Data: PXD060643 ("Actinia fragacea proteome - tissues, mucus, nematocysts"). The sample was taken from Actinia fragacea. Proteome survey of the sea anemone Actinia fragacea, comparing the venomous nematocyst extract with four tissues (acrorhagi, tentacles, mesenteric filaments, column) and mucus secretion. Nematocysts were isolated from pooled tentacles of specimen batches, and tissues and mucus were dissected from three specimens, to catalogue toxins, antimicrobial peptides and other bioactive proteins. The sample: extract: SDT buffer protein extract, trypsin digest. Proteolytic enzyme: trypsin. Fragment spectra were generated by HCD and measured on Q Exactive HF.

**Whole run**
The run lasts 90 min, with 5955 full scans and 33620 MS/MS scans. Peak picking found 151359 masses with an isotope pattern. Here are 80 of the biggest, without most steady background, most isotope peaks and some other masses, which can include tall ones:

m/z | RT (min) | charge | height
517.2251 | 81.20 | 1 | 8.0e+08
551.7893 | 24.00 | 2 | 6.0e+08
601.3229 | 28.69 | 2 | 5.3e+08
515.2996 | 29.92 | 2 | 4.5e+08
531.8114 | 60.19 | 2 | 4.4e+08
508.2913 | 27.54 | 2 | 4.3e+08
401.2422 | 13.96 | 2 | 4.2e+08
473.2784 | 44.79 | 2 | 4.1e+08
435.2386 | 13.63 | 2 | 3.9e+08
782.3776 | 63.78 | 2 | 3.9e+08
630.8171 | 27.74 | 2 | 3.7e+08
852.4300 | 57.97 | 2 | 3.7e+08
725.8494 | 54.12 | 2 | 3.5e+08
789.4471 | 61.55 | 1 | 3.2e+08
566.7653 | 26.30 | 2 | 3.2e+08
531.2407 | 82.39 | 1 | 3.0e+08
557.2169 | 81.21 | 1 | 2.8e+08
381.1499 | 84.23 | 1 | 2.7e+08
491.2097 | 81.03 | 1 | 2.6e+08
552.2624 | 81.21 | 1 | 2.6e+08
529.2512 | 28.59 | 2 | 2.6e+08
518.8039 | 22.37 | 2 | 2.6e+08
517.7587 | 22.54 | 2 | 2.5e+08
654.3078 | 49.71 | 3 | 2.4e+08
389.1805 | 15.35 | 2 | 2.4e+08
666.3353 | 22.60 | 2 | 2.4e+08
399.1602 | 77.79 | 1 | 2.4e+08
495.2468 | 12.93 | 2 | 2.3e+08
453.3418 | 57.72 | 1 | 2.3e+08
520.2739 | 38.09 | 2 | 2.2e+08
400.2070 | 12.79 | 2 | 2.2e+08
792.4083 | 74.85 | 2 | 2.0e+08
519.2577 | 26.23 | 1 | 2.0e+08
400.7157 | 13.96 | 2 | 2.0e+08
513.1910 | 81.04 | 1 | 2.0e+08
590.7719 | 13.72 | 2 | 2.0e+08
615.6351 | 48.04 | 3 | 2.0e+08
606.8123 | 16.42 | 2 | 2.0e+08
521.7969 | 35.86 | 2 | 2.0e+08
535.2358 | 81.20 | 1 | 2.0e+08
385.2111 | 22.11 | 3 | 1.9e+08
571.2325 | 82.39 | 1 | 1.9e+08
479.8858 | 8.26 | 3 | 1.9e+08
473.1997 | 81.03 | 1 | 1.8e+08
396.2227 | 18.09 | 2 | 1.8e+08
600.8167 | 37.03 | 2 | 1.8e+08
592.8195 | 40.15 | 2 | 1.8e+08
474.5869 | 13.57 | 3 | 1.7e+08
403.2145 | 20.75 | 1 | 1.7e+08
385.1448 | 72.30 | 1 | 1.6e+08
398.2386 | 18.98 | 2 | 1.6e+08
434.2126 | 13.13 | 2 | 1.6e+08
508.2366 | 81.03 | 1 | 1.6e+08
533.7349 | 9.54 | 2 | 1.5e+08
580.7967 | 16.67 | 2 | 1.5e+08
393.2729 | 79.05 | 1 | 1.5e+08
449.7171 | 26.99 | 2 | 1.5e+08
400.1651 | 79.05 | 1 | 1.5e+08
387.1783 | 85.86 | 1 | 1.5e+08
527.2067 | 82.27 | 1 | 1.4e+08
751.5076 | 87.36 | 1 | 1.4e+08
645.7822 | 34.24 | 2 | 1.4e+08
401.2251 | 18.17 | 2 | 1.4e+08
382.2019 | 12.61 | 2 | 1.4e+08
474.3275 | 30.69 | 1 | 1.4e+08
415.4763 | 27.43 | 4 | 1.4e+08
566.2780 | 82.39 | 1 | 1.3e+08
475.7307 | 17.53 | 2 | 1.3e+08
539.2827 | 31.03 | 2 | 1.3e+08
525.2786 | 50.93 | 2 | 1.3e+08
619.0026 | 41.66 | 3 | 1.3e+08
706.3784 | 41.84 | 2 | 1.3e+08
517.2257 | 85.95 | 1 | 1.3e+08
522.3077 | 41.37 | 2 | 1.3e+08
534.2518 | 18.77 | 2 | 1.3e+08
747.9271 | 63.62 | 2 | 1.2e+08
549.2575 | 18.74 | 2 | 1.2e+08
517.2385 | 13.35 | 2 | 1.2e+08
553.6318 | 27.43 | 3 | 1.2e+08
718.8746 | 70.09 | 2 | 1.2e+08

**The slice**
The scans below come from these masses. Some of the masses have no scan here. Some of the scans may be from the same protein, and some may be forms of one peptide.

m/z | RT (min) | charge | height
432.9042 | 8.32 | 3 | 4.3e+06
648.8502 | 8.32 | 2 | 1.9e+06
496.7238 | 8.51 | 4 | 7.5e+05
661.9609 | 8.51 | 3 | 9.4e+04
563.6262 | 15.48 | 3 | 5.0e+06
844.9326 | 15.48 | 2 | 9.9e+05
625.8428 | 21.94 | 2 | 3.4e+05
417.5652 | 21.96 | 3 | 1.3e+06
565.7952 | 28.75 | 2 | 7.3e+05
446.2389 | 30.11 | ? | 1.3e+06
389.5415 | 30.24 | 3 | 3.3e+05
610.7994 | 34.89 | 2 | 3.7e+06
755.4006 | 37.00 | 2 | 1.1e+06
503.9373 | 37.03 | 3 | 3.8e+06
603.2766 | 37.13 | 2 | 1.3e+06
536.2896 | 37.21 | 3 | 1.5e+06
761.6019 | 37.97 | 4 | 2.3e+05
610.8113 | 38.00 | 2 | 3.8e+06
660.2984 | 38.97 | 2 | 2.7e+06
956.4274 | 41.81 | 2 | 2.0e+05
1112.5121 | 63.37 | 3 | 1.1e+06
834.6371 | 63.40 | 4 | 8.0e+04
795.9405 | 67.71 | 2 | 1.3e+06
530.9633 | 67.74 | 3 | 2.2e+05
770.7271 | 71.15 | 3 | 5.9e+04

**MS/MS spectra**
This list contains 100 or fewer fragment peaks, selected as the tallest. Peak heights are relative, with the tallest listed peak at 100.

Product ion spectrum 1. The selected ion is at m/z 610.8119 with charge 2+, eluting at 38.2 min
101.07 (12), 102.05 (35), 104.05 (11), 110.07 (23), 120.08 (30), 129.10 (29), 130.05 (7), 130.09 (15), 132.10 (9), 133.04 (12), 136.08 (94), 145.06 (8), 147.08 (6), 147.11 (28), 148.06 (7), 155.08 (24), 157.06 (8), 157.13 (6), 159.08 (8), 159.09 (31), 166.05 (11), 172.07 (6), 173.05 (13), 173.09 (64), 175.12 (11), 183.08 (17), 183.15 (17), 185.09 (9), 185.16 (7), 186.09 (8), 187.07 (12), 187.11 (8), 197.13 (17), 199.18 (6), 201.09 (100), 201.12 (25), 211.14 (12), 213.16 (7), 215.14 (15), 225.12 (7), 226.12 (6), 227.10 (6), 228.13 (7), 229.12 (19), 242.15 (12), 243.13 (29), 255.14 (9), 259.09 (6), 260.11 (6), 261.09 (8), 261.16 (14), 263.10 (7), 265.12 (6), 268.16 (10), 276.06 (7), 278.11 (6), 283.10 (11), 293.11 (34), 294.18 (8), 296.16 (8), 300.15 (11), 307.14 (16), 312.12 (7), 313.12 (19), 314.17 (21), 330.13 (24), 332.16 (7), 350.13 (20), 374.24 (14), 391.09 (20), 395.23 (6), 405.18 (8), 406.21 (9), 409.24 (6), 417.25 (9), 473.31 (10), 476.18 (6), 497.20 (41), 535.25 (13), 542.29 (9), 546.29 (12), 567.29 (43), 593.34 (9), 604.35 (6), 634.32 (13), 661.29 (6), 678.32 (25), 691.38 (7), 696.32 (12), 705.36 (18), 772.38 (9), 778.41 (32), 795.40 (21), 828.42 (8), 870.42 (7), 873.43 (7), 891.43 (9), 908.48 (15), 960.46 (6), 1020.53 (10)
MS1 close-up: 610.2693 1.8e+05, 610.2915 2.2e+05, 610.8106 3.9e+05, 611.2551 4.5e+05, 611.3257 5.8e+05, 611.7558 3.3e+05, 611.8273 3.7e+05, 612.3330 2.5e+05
Peptide call: AEEISSMVLNK
Probability: 0.99
Other possibilities: none
Explained peaks: 102.05 -> E immonium | 104.05 -> M immonium | 129.10 -> y1-H2O | 130.09 -> y1-NH3 | 147.11 -> y1 | 173.09 -> a2 | 183.08 -> b2-H2O | 201.09 -> b2 | 261.16 -> y2 | 312.12 -> b3-H2O | 330.13 -> b3 | 374.24 -> y3 | 405.18 -> SSMV internal | 473.31 -> y4 | 604.35 -> y5 | 691.38 -> y6 | 778.41 -> y7 | 960.46 -> b9 | 1020.53 -> y9

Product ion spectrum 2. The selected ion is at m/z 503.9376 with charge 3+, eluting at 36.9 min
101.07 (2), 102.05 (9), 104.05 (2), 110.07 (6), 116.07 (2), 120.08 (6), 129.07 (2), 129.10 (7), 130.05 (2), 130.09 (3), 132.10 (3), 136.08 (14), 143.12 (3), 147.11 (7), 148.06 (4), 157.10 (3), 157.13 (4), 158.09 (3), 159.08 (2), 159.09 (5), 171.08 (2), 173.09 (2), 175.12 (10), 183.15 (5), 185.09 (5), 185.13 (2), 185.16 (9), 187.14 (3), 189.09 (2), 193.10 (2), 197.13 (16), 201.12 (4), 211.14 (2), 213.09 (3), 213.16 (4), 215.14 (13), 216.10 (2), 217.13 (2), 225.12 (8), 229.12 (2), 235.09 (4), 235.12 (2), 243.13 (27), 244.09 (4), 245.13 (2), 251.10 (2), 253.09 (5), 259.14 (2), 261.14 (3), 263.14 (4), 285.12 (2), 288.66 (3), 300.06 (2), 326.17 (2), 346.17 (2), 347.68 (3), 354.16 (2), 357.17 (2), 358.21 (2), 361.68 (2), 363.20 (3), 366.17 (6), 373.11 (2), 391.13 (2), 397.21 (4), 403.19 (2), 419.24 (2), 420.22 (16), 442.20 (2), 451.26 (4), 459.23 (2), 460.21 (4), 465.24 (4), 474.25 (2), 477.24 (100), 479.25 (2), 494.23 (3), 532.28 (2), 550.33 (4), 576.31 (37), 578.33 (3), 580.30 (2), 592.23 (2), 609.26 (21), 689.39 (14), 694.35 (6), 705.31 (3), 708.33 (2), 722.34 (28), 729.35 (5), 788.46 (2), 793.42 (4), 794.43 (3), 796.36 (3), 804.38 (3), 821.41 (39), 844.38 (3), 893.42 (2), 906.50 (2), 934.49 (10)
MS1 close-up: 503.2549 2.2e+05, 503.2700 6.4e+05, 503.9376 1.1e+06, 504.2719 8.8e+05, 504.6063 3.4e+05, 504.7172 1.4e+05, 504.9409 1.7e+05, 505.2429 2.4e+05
Peptide call: NEIHDIVLVGGSTR
Probability: 0.99
Other possibilities: none
Explained peaks: 102.05 -> E immonium | 110.07 -> H immonium | 129.10 -> VG-CO internal | 157.10 -> VG internal | 158.09 -> y1-NH3 | 171.08 -> ST-H2O internal | 175.12 -> y1 | 185.16 -> IV-CO internal | 189.09 -> ST internal | 201.12 -> DI-CO internal | 213.16 -> IV internal | 215.14 -> EI-CO internal | 216.10 -> a2 | 225.12 -> EI-H2O internal | 229.12 -> DI internal | 243.13 -> EI internal | 244.09 -> b2 | 253.09 -> HD internal | 259.14 -> y2-NH3 | 288.66 -> y6++ | 346.17 -> y3-NH3 | 357.17 -> b3 | 361.68 -> b6++ | 363.20 -> y3 | 366.17 -> IHD internal | 403.19 -> y4-NH3 | 420.22 -> y4 | 459.23 -> y5-H2O | 460.21 -> y5-NH3 | 465.24 -> HDIV internal | 477.24 -> y5 | 494.23 -> b4 | 576.31 -> y6 | 592.23 -> b5-NH3 | 609.26 -> b5 | 689.39 -> y7 | 694.35 -> a6 | 705.31 -> b6-NH3 | 722.34 -> b6 | 788.46 -> y8 | 793.42 -> a7 | 804.38 -> b7-NH3 | 821.41 -> b7 | 906.50 -> a8 | 934.49 -> b8

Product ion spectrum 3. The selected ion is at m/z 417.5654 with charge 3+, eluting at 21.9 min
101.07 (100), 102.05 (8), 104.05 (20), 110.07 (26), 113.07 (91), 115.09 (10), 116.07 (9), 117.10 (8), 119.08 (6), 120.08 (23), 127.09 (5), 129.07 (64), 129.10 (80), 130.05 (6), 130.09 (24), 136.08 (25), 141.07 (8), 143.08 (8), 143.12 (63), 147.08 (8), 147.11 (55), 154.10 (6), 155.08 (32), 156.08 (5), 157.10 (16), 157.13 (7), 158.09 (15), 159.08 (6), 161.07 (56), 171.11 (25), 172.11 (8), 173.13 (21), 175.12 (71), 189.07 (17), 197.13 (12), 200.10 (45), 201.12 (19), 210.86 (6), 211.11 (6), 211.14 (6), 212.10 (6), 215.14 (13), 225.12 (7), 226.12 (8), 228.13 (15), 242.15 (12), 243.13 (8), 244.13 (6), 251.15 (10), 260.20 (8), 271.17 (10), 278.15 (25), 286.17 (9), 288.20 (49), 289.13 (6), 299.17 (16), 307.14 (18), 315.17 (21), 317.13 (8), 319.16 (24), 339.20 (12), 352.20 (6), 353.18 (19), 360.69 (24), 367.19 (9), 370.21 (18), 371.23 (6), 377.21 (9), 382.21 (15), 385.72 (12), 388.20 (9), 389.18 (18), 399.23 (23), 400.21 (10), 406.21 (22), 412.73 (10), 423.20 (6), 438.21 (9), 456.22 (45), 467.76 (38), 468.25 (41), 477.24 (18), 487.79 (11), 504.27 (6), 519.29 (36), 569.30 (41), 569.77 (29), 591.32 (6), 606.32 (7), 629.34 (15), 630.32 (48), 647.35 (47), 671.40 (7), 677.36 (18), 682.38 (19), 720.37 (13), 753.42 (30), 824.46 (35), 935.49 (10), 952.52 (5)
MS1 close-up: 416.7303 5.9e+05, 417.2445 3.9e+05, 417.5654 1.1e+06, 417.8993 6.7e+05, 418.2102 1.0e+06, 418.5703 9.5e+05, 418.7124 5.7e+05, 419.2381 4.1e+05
Peptide call: GAAVQAAILHGDK
Probability: 0.99
Other possibilities: none
Explained peaks: 101.07 -> a2 | 110.07 -> H immonium | 129.07 -> b2 | 129.10 -> y1-H2O | 130.09 -> y1-NH3 | 147.11 -> y1 | 172.11 -> a3 | 200.10 -> b3 | 242.15 -> AAV internal | 244.13 -> y2-H2O | 271.17 -> a4 | 299.17 -> b4 | 319.16 -> y3 | 370.21 -> AAVQ internal | 377.21 -> y7++ | 412.73 -> y8++ | 423.20 -> LHGD internal | 438.21 -> y4-H2O | 456.22 -> y4 | 467.76 -> y9-H2O++ | 468.25 -> y9-NH3++ | 569.30 -> b7 | 682.38 -> b8 | 753.42 -> y7 | 824.46 -> y8 | 935.49 -> y9-NH3 | 952.52 -> y9

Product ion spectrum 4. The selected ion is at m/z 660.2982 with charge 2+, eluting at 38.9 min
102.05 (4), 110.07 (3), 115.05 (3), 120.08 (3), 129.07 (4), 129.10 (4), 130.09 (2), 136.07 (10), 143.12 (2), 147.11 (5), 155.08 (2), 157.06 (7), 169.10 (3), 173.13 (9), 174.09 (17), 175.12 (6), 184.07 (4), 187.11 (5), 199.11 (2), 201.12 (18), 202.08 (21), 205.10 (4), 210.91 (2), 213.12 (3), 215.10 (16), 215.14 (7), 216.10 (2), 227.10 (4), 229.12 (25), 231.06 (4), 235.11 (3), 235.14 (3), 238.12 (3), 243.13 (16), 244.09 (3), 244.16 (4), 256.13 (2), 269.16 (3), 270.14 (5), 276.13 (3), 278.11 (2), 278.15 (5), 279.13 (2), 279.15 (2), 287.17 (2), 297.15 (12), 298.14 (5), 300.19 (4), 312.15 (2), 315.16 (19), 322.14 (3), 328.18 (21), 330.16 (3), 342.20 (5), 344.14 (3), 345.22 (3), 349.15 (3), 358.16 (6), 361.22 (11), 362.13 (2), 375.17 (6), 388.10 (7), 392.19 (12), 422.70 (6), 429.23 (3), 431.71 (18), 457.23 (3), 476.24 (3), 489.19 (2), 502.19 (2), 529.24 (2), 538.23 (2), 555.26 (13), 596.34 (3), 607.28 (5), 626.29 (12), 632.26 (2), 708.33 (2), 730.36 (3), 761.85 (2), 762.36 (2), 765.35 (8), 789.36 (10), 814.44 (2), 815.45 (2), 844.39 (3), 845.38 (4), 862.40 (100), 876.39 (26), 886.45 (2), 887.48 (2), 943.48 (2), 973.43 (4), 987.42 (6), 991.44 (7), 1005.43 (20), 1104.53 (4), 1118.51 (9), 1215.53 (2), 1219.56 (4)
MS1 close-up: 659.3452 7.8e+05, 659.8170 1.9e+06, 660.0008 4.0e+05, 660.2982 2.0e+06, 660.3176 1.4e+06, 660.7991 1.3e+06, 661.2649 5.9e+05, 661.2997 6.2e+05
Peptide call: NSLESYAYNMK
Probability: 0.99
Other possibilities: none
Explained peaks: 102.05 -> E immonium | 129.10 -> y1-H2O | 130.09 -> y1-NH3 | 136.07 -> Y immonium | 147.11 -> y1 | 174.09 -> a2 | 184.07 -> b2-H2O | 202.08 -> b2 | 278.15 -> y2 | 287.17 -> a3 | 297.15 -> b3-H2O | 298.14 -> b3-NH3 | 312.15 -> SLE-H2O internal | 315.16 -> b3 | 322.14 -> SYA internal | 330.16 -> SLE internal | 349.15 -> AYN internal | 375.17 -> y3-NH3 | 392.19 -> y3 | 538.23 -> y4-NH3 | 555.26 -> y4 | 626.29 -> y5 | 789.36 -> y6 | 876.39 -> y7 | 987.42 -> y8-H2O | 1005.43 -> y8 | 1118.51 -> y9

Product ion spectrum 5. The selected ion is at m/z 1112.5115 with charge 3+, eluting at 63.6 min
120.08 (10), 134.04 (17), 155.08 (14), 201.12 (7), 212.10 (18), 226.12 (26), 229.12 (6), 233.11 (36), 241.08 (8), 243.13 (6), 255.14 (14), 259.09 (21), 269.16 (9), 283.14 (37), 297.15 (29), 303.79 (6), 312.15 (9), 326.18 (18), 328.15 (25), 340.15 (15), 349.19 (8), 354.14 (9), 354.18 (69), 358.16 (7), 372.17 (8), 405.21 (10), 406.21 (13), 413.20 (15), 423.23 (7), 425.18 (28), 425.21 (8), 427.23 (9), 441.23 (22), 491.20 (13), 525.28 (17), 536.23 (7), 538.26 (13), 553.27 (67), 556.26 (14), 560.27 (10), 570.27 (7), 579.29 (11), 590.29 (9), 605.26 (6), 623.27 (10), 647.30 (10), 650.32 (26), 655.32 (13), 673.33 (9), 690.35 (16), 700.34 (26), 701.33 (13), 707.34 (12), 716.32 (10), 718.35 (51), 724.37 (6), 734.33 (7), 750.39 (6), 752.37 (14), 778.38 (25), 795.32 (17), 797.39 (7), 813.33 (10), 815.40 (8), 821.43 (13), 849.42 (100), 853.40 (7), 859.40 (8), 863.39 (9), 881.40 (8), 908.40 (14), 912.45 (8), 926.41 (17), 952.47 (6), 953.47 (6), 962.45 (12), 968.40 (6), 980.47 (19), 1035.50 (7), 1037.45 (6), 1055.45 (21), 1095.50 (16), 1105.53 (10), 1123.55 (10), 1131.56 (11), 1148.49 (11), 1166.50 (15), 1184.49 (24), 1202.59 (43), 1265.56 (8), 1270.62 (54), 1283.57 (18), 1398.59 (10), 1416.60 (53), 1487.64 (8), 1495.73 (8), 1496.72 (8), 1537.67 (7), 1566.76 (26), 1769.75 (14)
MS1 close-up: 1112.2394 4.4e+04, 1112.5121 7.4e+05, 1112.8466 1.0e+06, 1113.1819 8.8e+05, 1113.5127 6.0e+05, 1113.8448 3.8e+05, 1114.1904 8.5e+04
Peptide call: LYQGAGGAPPPGGFPGAAPGGAAPGDGGSSGPTIEEVD
Probability: 0.90
Other possibilities: none
Explained peaks: 120.08 -> F immonium | 134.04 -> y1 | 212.10 -> PGG internal | 226.12 -> GAP internal | 233.11 -> y2 | 283.14 -> GGAP internal | 297.15 -> PGAA internal | 340.15 -> EEV-H2O internal | 349.19 -> PPPG internal | 354.18 -> PGGAA internal | 358.16 -> EEV internal | 372.17 -> IEE internal | 405.21 -> b3 | 406.21 -> PPPGG internal | 441.23 -> PTIE internal | 491.20 -> y4 | 553.27 -> PPPGGF internal | 570.27 -> PTIEE internal | 590.29 -> b6 | 647.30 -> b7 | 690.35 -> a8 | 700.34 -> b8-H2O | 701.33 -> b8-NH3 | 718.35 -> b8 | 797.39 -> b9-H2O | 815.40 -> b9 | 859.40 -> y8 | 912.45 -> b10 | 1105.53 -> b13-H2O | 1123.55 -> b13 | 1270.62 -> b14 | 1398.59 -> y15-H2O | 1416.60 -> y15 | 1487.64 -> y16 | 1495.73 -> b17 | 1496.72 -> b17 M+1 | 1566.76 -> b18

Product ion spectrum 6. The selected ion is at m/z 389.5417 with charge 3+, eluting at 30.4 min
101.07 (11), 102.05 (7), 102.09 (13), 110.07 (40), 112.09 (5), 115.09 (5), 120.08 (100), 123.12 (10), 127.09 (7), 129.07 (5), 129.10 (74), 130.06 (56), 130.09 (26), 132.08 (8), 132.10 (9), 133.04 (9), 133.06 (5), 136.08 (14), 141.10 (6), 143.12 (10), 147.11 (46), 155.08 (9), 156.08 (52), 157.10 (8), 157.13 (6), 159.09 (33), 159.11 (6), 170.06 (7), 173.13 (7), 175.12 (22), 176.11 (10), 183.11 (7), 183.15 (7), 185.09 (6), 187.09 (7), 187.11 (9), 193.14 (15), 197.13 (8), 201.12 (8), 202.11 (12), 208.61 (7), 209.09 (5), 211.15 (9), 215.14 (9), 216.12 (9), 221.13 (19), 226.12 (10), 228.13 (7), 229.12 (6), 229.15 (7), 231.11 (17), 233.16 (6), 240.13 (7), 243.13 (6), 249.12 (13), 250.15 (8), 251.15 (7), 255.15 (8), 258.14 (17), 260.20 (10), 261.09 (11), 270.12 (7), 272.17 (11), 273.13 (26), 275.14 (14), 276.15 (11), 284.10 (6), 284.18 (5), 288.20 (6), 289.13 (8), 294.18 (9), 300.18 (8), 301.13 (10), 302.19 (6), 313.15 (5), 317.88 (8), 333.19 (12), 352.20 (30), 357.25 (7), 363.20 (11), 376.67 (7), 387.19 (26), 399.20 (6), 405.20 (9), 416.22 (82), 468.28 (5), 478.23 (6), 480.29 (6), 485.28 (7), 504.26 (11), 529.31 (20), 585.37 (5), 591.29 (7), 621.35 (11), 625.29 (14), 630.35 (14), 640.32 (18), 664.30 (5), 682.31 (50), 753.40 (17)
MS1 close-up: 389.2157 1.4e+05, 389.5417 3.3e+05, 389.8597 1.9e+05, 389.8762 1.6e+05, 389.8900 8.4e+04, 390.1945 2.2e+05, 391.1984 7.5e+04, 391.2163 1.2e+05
Peptide call: INWIC[Carbamidomethyl]KPVH
Probability: 0.90
Other possibilities: none
Explained peaks: 110.07 -> H immonium | 133.04 -> C(cam) immonium | 156.08 -> y1 | 159.09 -> W immonium | 228.13 -> b2 | 255.15 -> y2 | 352.20 -> y3 | 480.29 -> y4 | 640.32 -> y5 | 753.40 -> y6

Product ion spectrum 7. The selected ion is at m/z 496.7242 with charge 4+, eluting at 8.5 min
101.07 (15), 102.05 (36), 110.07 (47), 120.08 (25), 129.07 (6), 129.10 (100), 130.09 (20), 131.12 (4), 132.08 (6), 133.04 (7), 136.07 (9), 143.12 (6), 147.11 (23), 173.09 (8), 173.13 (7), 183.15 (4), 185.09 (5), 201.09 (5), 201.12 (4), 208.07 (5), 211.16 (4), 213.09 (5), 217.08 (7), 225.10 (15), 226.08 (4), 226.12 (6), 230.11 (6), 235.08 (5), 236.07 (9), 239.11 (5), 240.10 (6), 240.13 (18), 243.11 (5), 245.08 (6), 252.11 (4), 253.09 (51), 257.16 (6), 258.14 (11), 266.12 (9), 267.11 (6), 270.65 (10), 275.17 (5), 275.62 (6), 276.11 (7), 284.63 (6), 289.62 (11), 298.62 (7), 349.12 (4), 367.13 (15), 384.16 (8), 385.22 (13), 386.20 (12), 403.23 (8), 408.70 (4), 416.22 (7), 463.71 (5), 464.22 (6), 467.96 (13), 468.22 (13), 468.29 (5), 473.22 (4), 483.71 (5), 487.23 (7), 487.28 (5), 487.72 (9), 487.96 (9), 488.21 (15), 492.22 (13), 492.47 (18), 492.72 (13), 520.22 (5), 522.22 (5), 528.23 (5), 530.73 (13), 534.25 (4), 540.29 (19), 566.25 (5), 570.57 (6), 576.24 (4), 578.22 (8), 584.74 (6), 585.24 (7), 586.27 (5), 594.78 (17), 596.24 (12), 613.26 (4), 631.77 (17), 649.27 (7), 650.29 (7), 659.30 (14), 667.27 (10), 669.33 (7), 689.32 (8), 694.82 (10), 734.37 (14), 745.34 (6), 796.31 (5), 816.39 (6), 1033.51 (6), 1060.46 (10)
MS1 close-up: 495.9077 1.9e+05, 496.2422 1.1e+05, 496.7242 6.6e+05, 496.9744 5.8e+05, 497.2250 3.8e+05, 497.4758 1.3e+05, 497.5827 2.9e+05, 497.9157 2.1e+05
Peptide call: DHNQTAEKDEFEHQQK
Probability: 0.99
Other possibilities: none
Explained peaks: 101.07 -> Q immonium | 102.05 -> E immonium | 110.07 -> H immonium | 120.08 -> F immonium | 129.10 -> y1-H2O | 130.09 -> y1-NH3 | 147.11 -> y1 | 173.09 -> TA internal | 201.09 -> AE internal | 217.08 -> DE-CO internal | 225.10 -> a2 | 230.11 -> QT internal | 235.08 -> b2-H2O | 239.11 -> EH-CO internal | 243.11 -> NQ internal | 245.08 -> DE internal | 252.11 -> HN internal | 253.09 -> b2 | 257.16 -> y2-H2O | 258.14 -> y2-NH3 | 266.12 -> HQ internal | 267.11 -> EH internal | 270.65 -> y4++ | 275.17 -> y2 | 289.62 -> b5-H2O++ | 298.62 -> b5++ | 349.12 -> b3-H2O | 367.13 -> b3 | 385.22 -> y3-H2O | 386.20 -> y3-NH3 | 403.23 -> y3 | 408.70 -> y6++ | 464.22 -> y7-H2O++ | 467.96 -> y15++++ | 468.22 -> y15++++ M+1 | 473.22 -> y7++ | 492.22 -> precursor-H2O++++ | 492.47 -> precursor-NH3++++ | 492.72 -> precursor-NH3++++ M+1 | 520.22 -> b9++ | 522.22 -> y8-NH3++ | 530.73 -> y8++ | 540.29 -> y4 | 570.57 -> b14+++ | 576.24 -> b10-NH3++ | 578.22 -> b5-H2O | 584.74 -> b10++ | 585.24 -> b10++ M+1 | 586.27 -> y9-NH3++ | 594.78 -> y9++ | 596.24 -> b5 | 613.26 -> b15+++ | 649.27 -> b6-H2O | 650.29 -> y10-H2O++ | 659.30 -> y10++ | 667.27 -> b6 | 669.33 -> y5 | 694.82 -> y11++ | 745.34 -> y12++ | 796.31 -> b7 | 816.39 -> y6 | 1060.46 -> y8

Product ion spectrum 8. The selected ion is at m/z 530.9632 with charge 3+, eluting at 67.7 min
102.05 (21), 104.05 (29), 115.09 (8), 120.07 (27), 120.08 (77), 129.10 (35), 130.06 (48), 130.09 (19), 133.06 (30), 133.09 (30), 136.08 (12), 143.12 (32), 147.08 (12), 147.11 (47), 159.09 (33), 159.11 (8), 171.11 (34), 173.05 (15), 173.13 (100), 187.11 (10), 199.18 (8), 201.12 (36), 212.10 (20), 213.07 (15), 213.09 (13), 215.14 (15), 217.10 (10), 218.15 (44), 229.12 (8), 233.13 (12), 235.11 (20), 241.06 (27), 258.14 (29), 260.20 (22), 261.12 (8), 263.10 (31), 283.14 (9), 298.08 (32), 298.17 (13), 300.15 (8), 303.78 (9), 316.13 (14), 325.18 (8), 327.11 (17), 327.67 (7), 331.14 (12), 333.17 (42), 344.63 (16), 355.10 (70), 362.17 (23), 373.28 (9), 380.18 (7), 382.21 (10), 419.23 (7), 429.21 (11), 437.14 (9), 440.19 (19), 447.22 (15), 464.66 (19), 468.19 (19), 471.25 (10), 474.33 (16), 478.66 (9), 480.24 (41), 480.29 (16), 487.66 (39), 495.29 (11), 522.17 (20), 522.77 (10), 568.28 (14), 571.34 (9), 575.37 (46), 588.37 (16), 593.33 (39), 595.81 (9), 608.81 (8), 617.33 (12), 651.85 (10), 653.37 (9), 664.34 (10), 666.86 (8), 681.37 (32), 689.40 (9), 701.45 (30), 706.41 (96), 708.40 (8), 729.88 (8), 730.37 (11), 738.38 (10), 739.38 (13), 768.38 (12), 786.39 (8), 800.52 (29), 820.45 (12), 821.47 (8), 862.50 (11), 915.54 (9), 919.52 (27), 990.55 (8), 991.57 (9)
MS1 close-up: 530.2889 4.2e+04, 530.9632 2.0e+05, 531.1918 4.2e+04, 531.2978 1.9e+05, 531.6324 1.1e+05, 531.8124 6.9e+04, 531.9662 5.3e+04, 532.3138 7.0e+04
Peptide call: SLGLETAGGVMTTLIK
Probability: 0.99
Other possibilities: none
Explained peaks: 102.05 -> E immonium | 104.05 -> M immonium | 129.10 -> y1-H2O | 130.09 -> y1-NH3 | 147.11 -> y1 | 173.13 -> a2 | 201.12 -> b2 | 258.14 -> b3 | 260.20 -> y2 | 300.15 -> GLE internal | 373.28 -> y3 | 447.22 -> MTTL internal | 474.33 -> y4 | 575.37 -> y5 | 706.41 -> y6 | 768.38 -> b9-H2O | 786.39 -> b9 | 862.50 -> y8 | 919.52 -> y9 | 990.55 -> y10

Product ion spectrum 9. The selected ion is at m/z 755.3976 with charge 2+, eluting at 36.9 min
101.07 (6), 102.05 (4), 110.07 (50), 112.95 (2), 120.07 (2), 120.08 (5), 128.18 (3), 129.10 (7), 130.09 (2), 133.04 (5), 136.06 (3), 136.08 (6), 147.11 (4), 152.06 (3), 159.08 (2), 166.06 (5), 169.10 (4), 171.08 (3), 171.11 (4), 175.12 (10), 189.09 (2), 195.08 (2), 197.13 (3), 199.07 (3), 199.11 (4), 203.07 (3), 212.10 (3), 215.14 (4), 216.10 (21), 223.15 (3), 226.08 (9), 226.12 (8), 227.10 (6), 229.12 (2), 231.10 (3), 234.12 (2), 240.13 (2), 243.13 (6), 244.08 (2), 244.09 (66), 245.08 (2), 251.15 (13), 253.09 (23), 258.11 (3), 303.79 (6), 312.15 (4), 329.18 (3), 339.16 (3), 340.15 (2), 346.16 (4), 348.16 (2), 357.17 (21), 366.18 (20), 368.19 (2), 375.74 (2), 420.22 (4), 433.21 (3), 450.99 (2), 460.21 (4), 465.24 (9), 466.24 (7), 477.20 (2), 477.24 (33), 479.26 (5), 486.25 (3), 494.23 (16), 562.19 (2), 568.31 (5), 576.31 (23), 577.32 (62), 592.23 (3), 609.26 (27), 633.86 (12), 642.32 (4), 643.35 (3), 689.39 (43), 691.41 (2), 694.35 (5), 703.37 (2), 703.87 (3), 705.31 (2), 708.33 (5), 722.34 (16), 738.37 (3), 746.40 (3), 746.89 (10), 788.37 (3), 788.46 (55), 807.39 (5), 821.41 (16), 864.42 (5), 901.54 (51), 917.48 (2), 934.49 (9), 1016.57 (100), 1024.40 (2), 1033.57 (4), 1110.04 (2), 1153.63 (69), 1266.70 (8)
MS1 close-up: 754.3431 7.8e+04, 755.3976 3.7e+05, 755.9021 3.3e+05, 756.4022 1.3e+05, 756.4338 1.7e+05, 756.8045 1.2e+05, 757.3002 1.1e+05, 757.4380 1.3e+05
Same neutral mass as scan 2, at another charge and at about the same time. Shared peaks include that scan's b7, b8, y1, y4, y5, y6, y7 and y8.
Peptide call: NEIHDIVLVGGSTR
Probability: 0.90
Other possibilities: none
Explained peaks: 102.05 -> E immonium | 110.07 -> H immonium | 171.08 -> ST-H2O internal | 175.12 -> y1 | 189.09 -> ST internal | 215.14 -> EI-CO internal | 216.10 -> a2 | 223.15 -> IH-CO internal | 226.08 -> b2-H2O | 229.12 -> DI internal | 243.13 -> EI internal | 244.09 -> b2 | 251.15 -> IH internal | 253.09 -> HD internal | 329.18 -> a3 | 339.16 -> b3-H2O | 340.15 -> b3-NH3 | 357.17 -> b3 | 366.18 -> IHD internal | 420.22 -> y4 | 460.21 -> y5-NH3 | 465.24 -> HDIV internal | 466.24 -> a4 | 477.20 -> b4-NH3 | 477.24 -> y5 | 479.26 -> IHDI internal | 494.23 -> b4 | 568.31 -> y11-H2O++ | 576.31 -> y6 | 577.32 -> y11++ | 592.23 -> b5-NH3 | 609.26 -> b5 | 633.86 -> y12++ | 689.39 -> y7 | 694.35 -> a6 | 705.31 -> b6-NH3 | 722.34 -> b6 | 746.40 -> precursor-H2O++ | 746.89 -> precursor-NH3++ | 788.46 -> y8 | 821.41 -> b7 | 901.54 -> y9 | 917.48 -> b8-NH3 | 934.49 -> b8 | 1016.57 -> y10 | 1033.57 -> b9 | 1153.63 -> y11 | 1266.70 -> y12

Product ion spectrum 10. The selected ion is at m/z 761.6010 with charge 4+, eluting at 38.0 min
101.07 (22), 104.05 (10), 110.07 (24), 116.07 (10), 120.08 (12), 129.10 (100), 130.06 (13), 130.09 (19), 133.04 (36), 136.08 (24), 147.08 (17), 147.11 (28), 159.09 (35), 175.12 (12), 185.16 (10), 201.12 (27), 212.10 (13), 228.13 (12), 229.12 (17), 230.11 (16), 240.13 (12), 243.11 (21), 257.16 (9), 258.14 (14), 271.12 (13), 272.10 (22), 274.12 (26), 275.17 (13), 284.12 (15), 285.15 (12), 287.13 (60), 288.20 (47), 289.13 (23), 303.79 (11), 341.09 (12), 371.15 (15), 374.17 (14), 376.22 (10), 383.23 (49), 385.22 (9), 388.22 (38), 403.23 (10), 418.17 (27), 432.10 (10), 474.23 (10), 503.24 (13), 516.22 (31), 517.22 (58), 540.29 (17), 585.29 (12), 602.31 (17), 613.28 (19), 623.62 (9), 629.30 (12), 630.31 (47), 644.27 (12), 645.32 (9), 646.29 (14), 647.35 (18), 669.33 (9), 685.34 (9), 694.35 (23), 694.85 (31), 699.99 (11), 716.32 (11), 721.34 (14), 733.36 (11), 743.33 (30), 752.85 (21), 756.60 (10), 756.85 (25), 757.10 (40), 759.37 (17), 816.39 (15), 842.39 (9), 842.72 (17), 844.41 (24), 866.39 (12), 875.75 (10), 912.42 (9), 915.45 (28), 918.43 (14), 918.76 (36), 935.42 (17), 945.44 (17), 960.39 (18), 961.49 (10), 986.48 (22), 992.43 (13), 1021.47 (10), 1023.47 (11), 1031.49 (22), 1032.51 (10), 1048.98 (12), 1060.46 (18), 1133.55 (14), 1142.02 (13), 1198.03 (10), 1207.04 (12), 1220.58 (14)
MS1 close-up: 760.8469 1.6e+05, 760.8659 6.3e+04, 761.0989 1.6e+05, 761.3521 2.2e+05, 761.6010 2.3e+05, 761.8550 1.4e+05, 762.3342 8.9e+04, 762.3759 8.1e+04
Peptide call: C[Carbamidomethyl]KEVIEWLDHNQTAEKDEFEHQQK with an M+2 precursor
Probability: 0.85
Other possibilities: none
Explained peaks: 101.07 -> Q immonium | 110.07 -> H immonium | 120.08 -> F immonium | 129.10 -> y1-H2O | 130.09 -> y1-NH3 | 133.04 -> a1 | 147.11 -> y1 | 159.09 -> W immonium | 257.16 -> y2-H2O | 258.14 -> y2-NH3 | 271.12 -> b2-H2O | 272.10 -> b2-NH3 | 275.17 -> y2 | 289.13 -> b2 | 385.22 -> y3-H2O | 403.23 -> y3 | 418.17 -> b3 | 540.29 -> y4 | 623.62 -> y15+++ | 669.33 -> y5 | 756.60 -> precursor-H2O++++ | 756.85 -> precursor-NH3++++ | 757.10 -> precursor-NH3++++ M+1 | 759.37 -> b6 | 816.39 -> y6 | 842.39 -> y20+++ | 842.72 -> y20+++ M+1 | 866.39 -> y14++ | 918.43 -> y22+++ | 918.76 -> y22+++ M+1 | 945.44 -> b7 | 992.43 -> y16++ | 1048.98 -> b17++ | 1060.46 -> y8 | 1142.02 -> y18++ | 1198.03 -> y19-NH3++

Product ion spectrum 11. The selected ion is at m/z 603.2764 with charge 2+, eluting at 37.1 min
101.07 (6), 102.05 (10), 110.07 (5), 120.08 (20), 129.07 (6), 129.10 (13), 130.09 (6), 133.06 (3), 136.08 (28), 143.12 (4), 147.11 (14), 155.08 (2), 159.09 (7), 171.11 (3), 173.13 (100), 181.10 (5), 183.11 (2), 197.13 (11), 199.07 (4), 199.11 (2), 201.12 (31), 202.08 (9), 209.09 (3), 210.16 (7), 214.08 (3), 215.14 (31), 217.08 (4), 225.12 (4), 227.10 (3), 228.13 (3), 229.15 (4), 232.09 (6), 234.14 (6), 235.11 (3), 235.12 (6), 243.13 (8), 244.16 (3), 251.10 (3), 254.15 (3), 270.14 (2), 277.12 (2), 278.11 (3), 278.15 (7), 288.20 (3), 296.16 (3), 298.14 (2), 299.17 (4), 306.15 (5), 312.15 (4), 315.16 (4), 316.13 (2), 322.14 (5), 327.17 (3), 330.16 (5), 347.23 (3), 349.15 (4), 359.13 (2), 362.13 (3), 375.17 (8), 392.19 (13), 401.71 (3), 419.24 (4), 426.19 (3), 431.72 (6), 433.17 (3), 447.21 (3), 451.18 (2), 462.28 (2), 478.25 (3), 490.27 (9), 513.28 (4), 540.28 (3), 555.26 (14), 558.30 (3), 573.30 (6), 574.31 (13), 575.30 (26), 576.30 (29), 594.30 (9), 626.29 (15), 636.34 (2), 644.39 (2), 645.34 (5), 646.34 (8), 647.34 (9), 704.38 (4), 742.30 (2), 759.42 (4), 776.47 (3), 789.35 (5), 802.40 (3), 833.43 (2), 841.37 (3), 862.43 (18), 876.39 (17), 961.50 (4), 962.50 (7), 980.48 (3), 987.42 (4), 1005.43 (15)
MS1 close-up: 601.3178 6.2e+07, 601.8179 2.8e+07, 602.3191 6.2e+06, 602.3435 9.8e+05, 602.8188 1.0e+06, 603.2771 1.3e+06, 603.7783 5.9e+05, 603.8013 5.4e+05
Relative to scan 4, the neutral mass is about 114.04 Da lighter. The peaks in common include that scan's y1, y2, y3, y4, y5, y6, y7 and y8. Shifted by that mass: scan 4's b3 to 201.12 (b2 here).
Peptide call: SLESYAYNMK
Probability: 0.99
Other possibilities: none
Explained peaks: 102.05 -> E immonium | 129.10 -> y1-H2O | 130.09 -> y1-NH3 | 136.08 -> Y immonium | 147.11 -> y1 | 173.13 -> a2 | 183.11 -> b2-H2O | 201.12 -> b2 | 278.15 -> y2 | 312.15 -> b3-H2O | 322.14 -> SYA internal | 330.16 -> b3 | 349.15 -> AYN internal | 375.17 -> y3-NH3 | 392.19 -> y3 | 451.18 -> ESYA internal | 555.26 -> y4 | 626.29 -> y5 | 789.35 -> y6 | 876.39 -> y7 | 987.42 -> y8-H2O | 1005.43 -> y8

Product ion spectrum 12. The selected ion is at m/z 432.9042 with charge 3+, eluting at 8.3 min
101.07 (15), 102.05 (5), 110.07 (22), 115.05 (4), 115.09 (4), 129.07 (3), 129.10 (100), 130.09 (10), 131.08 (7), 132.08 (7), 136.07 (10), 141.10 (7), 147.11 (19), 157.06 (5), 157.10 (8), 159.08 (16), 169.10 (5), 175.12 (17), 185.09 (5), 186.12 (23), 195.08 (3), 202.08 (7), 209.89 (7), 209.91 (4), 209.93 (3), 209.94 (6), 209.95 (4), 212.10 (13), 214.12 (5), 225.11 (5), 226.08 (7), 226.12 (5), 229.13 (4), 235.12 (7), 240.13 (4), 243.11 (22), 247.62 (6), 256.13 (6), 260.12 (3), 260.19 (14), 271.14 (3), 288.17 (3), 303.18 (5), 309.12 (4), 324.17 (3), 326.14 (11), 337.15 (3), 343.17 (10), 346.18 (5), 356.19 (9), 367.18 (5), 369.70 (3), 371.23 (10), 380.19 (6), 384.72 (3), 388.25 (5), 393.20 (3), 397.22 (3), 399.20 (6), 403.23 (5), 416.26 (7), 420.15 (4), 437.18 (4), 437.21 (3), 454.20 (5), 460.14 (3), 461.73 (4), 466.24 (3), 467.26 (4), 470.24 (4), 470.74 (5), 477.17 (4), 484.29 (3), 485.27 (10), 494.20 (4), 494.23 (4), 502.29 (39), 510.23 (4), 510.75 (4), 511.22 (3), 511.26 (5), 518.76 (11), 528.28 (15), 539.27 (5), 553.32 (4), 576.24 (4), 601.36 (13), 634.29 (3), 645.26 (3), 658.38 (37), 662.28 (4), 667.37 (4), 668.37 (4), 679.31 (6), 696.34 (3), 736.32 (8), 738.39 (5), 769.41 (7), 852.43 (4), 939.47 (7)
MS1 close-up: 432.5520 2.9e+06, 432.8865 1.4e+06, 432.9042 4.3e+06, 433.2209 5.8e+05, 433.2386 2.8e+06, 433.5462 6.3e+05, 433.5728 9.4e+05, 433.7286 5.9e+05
Peptide call: GKPNNQGVNQLK
Probability: 0.99
Other possibilities: none
Explained peaks: 101.07 -> Q immonium | 129.10 -> y1-H2O | 130.09 -> y1-NH3 | 147.11 -> y1 | 169.10 -> b2-NH3 | 186.12 -> b2 | 247.62 -> b5-NH3++ | 256.13 -> b5++ | 260.19 -> y2 | 271.14 -> GVN internal | 326.14 -> PNN internal | 356.19 -> NQL internal | 371.23 -> y3-NH3 | 380.19 -> b4-NH3 | 388.25 -> y3 | 397.22 -> b4 | 399.20 -> NQGV internal | 454.20 -> PNNQ internal | 484.29 -> y4-H2O | 485.27 -> y4-NH3 | 494.23 -> b5-NH3 | 502.29 -> y4 | 511.22 -> PNNQG internal | 511.26 -> b5 | 601.36 -> y5 | 658.38 -> y6 | 679.31 -> b7-NH3 | 696.34 -> b7 | 769.41 -> y7-NH3

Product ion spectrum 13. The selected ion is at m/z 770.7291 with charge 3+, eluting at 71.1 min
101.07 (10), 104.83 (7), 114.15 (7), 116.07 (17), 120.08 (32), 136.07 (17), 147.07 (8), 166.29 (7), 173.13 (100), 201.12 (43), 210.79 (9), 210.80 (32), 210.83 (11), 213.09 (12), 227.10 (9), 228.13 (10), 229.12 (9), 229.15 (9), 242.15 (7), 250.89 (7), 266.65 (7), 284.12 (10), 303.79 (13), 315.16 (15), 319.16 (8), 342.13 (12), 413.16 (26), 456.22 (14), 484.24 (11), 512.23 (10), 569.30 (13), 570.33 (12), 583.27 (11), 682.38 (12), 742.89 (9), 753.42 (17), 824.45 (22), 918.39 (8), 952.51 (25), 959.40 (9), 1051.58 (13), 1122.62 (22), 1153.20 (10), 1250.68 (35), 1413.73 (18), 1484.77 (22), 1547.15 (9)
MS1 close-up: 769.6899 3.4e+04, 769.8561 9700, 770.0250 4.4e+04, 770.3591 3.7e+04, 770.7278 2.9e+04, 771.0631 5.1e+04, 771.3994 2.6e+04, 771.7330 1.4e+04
Against scan 3, the neutral mass is about 1059.49 Da heavier. Shared peaks include scan 3's y3, y4, y7, y8 and y9.
Peptide call: SINPDEAVAYGAAVQAAILHGDK
Probability: 0.99
Other possibilities: none
Explained peaks: 101.07 -> Q immonium | 136.07 -> Y immonium | 173.13 -> a2 | 201.12 -> b2 | 213.09 -> PD internal | 228.13 -> IN internal | 242.15 -> AVA internal | 315.16 -> b3 | 319.16 -> y3 | 342.13 -> PDE internal | 413.16 -> PDEA internal | 456.22 -> y4 | 569.30 -> y5 | 682.38 -> y6 | 742.89 -> y15++ | 753.42 -> y7 | 824.45 -> y8 | 952.51 -> y9 | 1051.58 -> y10 | 1122.62 -> y11 | 1250.68 -> y13 | 1413.73 -> y14 | 1484.77 -> y15

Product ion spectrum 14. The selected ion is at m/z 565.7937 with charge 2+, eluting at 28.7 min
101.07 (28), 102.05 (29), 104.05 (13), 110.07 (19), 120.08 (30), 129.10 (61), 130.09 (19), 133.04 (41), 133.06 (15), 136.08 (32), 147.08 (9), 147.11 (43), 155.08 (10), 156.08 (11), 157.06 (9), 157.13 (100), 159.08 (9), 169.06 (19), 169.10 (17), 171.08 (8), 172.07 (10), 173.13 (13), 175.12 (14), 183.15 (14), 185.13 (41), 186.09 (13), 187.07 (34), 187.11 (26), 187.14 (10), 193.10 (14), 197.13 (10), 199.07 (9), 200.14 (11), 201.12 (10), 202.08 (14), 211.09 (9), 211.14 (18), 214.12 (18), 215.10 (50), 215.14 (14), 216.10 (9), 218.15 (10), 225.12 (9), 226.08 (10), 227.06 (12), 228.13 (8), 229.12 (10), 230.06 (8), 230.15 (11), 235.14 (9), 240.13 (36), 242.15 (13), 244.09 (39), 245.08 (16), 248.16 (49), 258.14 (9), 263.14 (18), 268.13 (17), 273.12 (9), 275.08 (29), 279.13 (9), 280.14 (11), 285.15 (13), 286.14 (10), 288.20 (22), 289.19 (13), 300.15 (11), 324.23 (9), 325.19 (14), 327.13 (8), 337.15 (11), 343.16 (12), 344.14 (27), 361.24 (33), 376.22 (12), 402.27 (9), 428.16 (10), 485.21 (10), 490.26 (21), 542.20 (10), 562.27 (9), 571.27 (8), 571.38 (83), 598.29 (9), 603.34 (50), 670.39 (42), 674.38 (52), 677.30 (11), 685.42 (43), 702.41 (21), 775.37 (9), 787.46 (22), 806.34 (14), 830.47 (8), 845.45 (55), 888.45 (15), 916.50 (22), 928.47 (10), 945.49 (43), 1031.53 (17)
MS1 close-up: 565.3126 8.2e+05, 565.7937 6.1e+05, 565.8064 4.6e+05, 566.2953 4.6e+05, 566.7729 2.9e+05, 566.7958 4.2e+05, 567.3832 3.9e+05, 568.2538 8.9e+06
Peptide call: EGVC[Carbamidomethyl]NPIITK
Probability: 0.99
Other possibilities: none
Explained peaks: 102.05 -> a1 | 129.10 -> y1-H2O | 130.09 -> y1-NH3 | 133.04 -> C(cam) immonium | 147.11 -> y1 | 159.08 -> a2 | 169.06 -> b2-H2O | 187.07 -> b2 | 230.15 -> y2-H2O | 248.16 -> y2 | 258.14 -> a3 | 268.13 -> b3-H2O | 286.14 -> b3 | 324.23 -> PII internal | 325.19 -> NPI internal | 361.24 -> y3 | 428.16 -> b4-H2O | 485.21 -> C[Carbamidomethyl]NPI internal | 542.20 -> b5-H2O | 571.38 -> y5 | 685.42 -> y6 | 845.45 -> y7

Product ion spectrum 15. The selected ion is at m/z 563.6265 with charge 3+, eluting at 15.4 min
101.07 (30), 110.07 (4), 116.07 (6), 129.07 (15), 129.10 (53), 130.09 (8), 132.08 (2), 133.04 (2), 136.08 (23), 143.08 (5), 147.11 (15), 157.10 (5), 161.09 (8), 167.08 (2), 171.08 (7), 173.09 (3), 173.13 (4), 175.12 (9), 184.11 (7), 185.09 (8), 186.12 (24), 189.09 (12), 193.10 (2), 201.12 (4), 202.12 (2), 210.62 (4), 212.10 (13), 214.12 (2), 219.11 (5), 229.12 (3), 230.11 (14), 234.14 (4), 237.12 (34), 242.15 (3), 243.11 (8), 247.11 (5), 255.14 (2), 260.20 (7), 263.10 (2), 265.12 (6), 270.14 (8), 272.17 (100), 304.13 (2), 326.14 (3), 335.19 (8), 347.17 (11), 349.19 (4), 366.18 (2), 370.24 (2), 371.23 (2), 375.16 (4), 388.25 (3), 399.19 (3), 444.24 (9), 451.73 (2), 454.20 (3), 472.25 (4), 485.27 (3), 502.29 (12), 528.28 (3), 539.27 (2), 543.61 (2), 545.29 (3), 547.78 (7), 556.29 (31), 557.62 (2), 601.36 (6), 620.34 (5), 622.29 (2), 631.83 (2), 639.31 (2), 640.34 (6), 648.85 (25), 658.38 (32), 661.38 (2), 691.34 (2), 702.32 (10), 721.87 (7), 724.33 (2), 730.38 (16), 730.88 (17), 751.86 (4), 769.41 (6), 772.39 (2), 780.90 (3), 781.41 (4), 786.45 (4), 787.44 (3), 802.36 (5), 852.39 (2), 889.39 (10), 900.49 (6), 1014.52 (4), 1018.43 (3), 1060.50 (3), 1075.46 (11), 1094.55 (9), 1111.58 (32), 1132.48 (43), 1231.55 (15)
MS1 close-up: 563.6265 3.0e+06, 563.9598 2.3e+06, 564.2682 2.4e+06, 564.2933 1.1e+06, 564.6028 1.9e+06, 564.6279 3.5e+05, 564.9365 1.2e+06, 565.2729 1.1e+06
Compared with scan 12, the neutral mass is about 392.17 Da heavier. Shared peaks include that scan's y1, y2, y3, y4, y5 and y6.
Peptide call: GATYGKPNNQGVNQLK
Probability: 0.99
Other possibilities: none
Explained peaks: 101.07 -> a2 | 129.07 -> b2 | 129.10 -> y1-H2O | 130.09 -> y1-NH3 | 136.08 -> Y immonium | 147.11 -> y1 | 202.12 -> a3 | 212.10 -> b3-H2O | 230.11 -> b3 | 260.20 -> y2 | 326.14 -> PNN internal | 349.19 -> YGK internal | 370.24 -> y3-H2O | 371.23 -> y3-NH3 | 375.16 -> b4-H2O | 388.25 -> y3 | 399.19 -> NQGV internal | 454.20 -> PNNQ internal | 485.27 -> y4-NH3 | 502.29 -> y4 | 547.78 -> y10-NH3++ | 556.29 -> y10++ | 557.62 -> precursor-H2O+++ | 601.36 -> y5 | 620.34 -> y11++ | 640.34 -> y12-NH3++ | 648.85 -> y12++ | 658.38 -> y6 | 721.87 -> y13-NH3++ | 730.38 -> y13++ | 730.88 -> y13++ M+1 | 769.41 -> y7-NH3 | 772.39 -> y14-NH3++ | 780.90 -> y14++ | 781.41 -> y14++ M+1 | 900.49 -> y8 | 1014.52 -> y9 | 1094.55 -> y10-NH3 | 1111.58 -> y10

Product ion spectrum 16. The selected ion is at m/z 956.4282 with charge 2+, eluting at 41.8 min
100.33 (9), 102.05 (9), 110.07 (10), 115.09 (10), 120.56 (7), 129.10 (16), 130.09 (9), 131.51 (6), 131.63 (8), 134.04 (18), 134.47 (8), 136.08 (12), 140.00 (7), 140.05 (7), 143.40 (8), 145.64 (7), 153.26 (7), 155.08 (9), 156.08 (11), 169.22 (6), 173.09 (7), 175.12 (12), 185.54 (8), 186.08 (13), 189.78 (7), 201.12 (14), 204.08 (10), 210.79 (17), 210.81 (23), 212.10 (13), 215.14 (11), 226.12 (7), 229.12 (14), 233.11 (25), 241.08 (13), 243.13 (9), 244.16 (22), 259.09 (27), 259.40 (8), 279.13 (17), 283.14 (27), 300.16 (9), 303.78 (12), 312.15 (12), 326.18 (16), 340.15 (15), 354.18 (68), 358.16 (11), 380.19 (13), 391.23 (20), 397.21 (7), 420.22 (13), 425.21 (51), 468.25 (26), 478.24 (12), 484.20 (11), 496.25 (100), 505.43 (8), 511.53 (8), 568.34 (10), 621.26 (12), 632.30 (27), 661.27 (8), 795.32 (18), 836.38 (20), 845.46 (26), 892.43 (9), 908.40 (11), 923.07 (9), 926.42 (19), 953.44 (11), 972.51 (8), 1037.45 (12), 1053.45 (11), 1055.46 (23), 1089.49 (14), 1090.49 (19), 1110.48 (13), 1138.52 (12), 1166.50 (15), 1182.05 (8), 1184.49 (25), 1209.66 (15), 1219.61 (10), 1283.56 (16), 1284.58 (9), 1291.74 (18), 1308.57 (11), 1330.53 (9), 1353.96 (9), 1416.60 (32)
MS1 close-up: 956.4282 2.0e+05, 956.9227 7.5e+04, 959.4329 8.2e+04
Compared with scan 5, this peptide measures about 1423.67 Da lighter. Shared peaks include that scan's y1, y2 and y15.
Peptide call: AAPGGAAPGDGGSSGPTIEEVD
Probability: 0.90
Other possibilities: none
Explained peaks: 102.05 -> E immonium | 115.09 -> a2 | 134.04 -> y1 | 212.10 -> PGG internal | 226.12 -> APG internal | 233.11 -> y2 | 283.14 -> APGG internal | 326.18 -> a5 | 340.15 -> EEV-H2O internal | 354.18 -> b5 | 358.16 -> EEV internal | 397.21 -> a6 | 425.21 -> b6 | 468.25 -> a7 | 478.24 -> b7-H2O | 496.25 -> b7 | 1053.45 -> b14 | 1090.49 -> y11 | 1110.48 -> b15 | 1308.57 -> b17 | 1416.60 -> y15

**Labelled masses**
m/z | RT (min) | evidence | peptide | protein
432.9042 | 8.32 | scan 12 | GKPNNQGVNQLK | Ribosomal protein L15 (A0A6P8J417)
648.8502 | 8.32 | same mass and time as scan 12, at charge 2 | GKPNNQGVNQLK | Ribosomal protein L15 (A0A6P8J417)
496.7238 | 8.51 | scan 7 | DHNQTAEKDEFEHQQK | Heat shock cognate 71 kDa protein (A0A6P8HFH9)
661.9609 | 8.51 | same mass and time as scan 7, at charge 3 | DHNQTAEKDEFEHQQK | Heat shock cognate 71 kDa protein (A0A6P8HFH9)
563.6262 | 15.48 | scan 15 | GATYGKPNNQGVNQLK | Ribosomal protein L15 (A0A6P8J417)
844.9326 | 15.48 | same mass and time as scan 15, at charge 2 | GATYGKPNNQGVNQLK | Ribosomal protein L15 (A0A6P8J417)
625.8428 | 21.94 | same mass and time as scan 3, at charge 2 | GAAVQAAILHGDK | Heat shock cognate 71 kDa protein (A0A6P8HFH9)
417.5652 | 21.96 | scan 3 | GAAVQAAILHGDK | Heat shock cognate 71 kDa protein (A0A6P8HFH9)
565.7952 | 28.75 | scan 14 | EGVC[Carbamidomethyl]NPIITK | Heat shock cognate 71 kDa protein (A0A6P8HFH9)
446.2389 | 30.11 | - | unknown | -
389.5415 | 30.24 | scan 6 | INWIC[Carbamidomethyl]KPVH | Ribosomal protein L15 (A0A6P8J417)
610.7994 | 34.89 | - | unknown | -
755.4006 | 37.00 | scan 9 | NEIHDIVLVGGSTR | Heat shock cognate 71 kDa protein (A0A6P8HFH9)
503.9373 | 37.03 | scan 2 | NEIHDIVLVGGSTR | Heat shock cognate 71 kDa protein (A0A6P8HFH9)
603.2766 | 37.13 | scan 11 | SLESYAYNMK | Heat shock cognate 71 kDa protein (A0A6P8HFH9)
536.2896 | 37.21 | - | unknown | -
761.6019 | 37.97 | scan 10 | C[Carbamidomethyl]KEVIEWLDHNQTAEKDEFEHQQK with an M+2 precursor | Heat shock cognate 71 kDa protein (A0A6P8HFH9)
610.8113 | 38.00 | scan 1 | AEEISSMVLNK | Heat shock cognate 71 kDa protein (A0A6P8HFH9)
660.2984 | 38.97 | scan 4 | NSLESYAYNMK | Heat shock cognate 71 kDa protein (A0A6P8HFH9)
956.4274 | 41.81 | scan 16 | AAPGGAAPGDGGSSGPTIEEVD | Heat shock cognate 71 kDa protein (A0A6P8HFH9)
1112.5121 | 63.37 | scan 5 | LYQGAGGAPPPGGFPGAAPGGAAPGDGGSSGPTIEEVD | Heat shock cognate 71 kDa protein (A0A6P8HFH9)
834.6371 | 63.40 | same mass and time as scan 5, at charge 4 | LYQGAGGAPPPGGFPGAAPGGAAPGDGGSSGPTIEEVD | Heat shock cognate 71 kDa protein (A0A6P8HFH9)
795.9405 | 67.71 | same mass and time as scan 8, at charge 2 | SLGLETAGGVMTTLIK | Heat shock cognate 71 kDa protein (A0A6P8HFH9)
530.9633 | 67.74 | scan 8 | SLGLETAGGVMTTLIK | Heat shock cognate 71 kDa protein (A0A6P8HFH9)
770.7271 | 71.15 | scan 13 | SINPDEAVAYGAAVQAAILHGDK | Heat shock cognate 71 kDa protein (A0A6P8HFH9)

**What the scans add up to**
- Scans 1, 2, 3, 4, 5, 7, 8, 9, 10, 11, 13, 14 and 16: 12 peptides of Heat shock cognate 71 kDa protein (LOC116288647, A0A6P8HFH9, Actinia tenebrosa). These scans cover residues 116-126, 329-342, 362-384, 400-415, 540-550, 574-597 and 600-647 of its 647 residues.
- Scans 6, 12 and 15: 3 peptides of Ribosomal protein L15 (LOC116306391, A0A6P8J417, Actinia tenebrosa). These scans cover residues 110-125 and 180-188 of its 236 residues.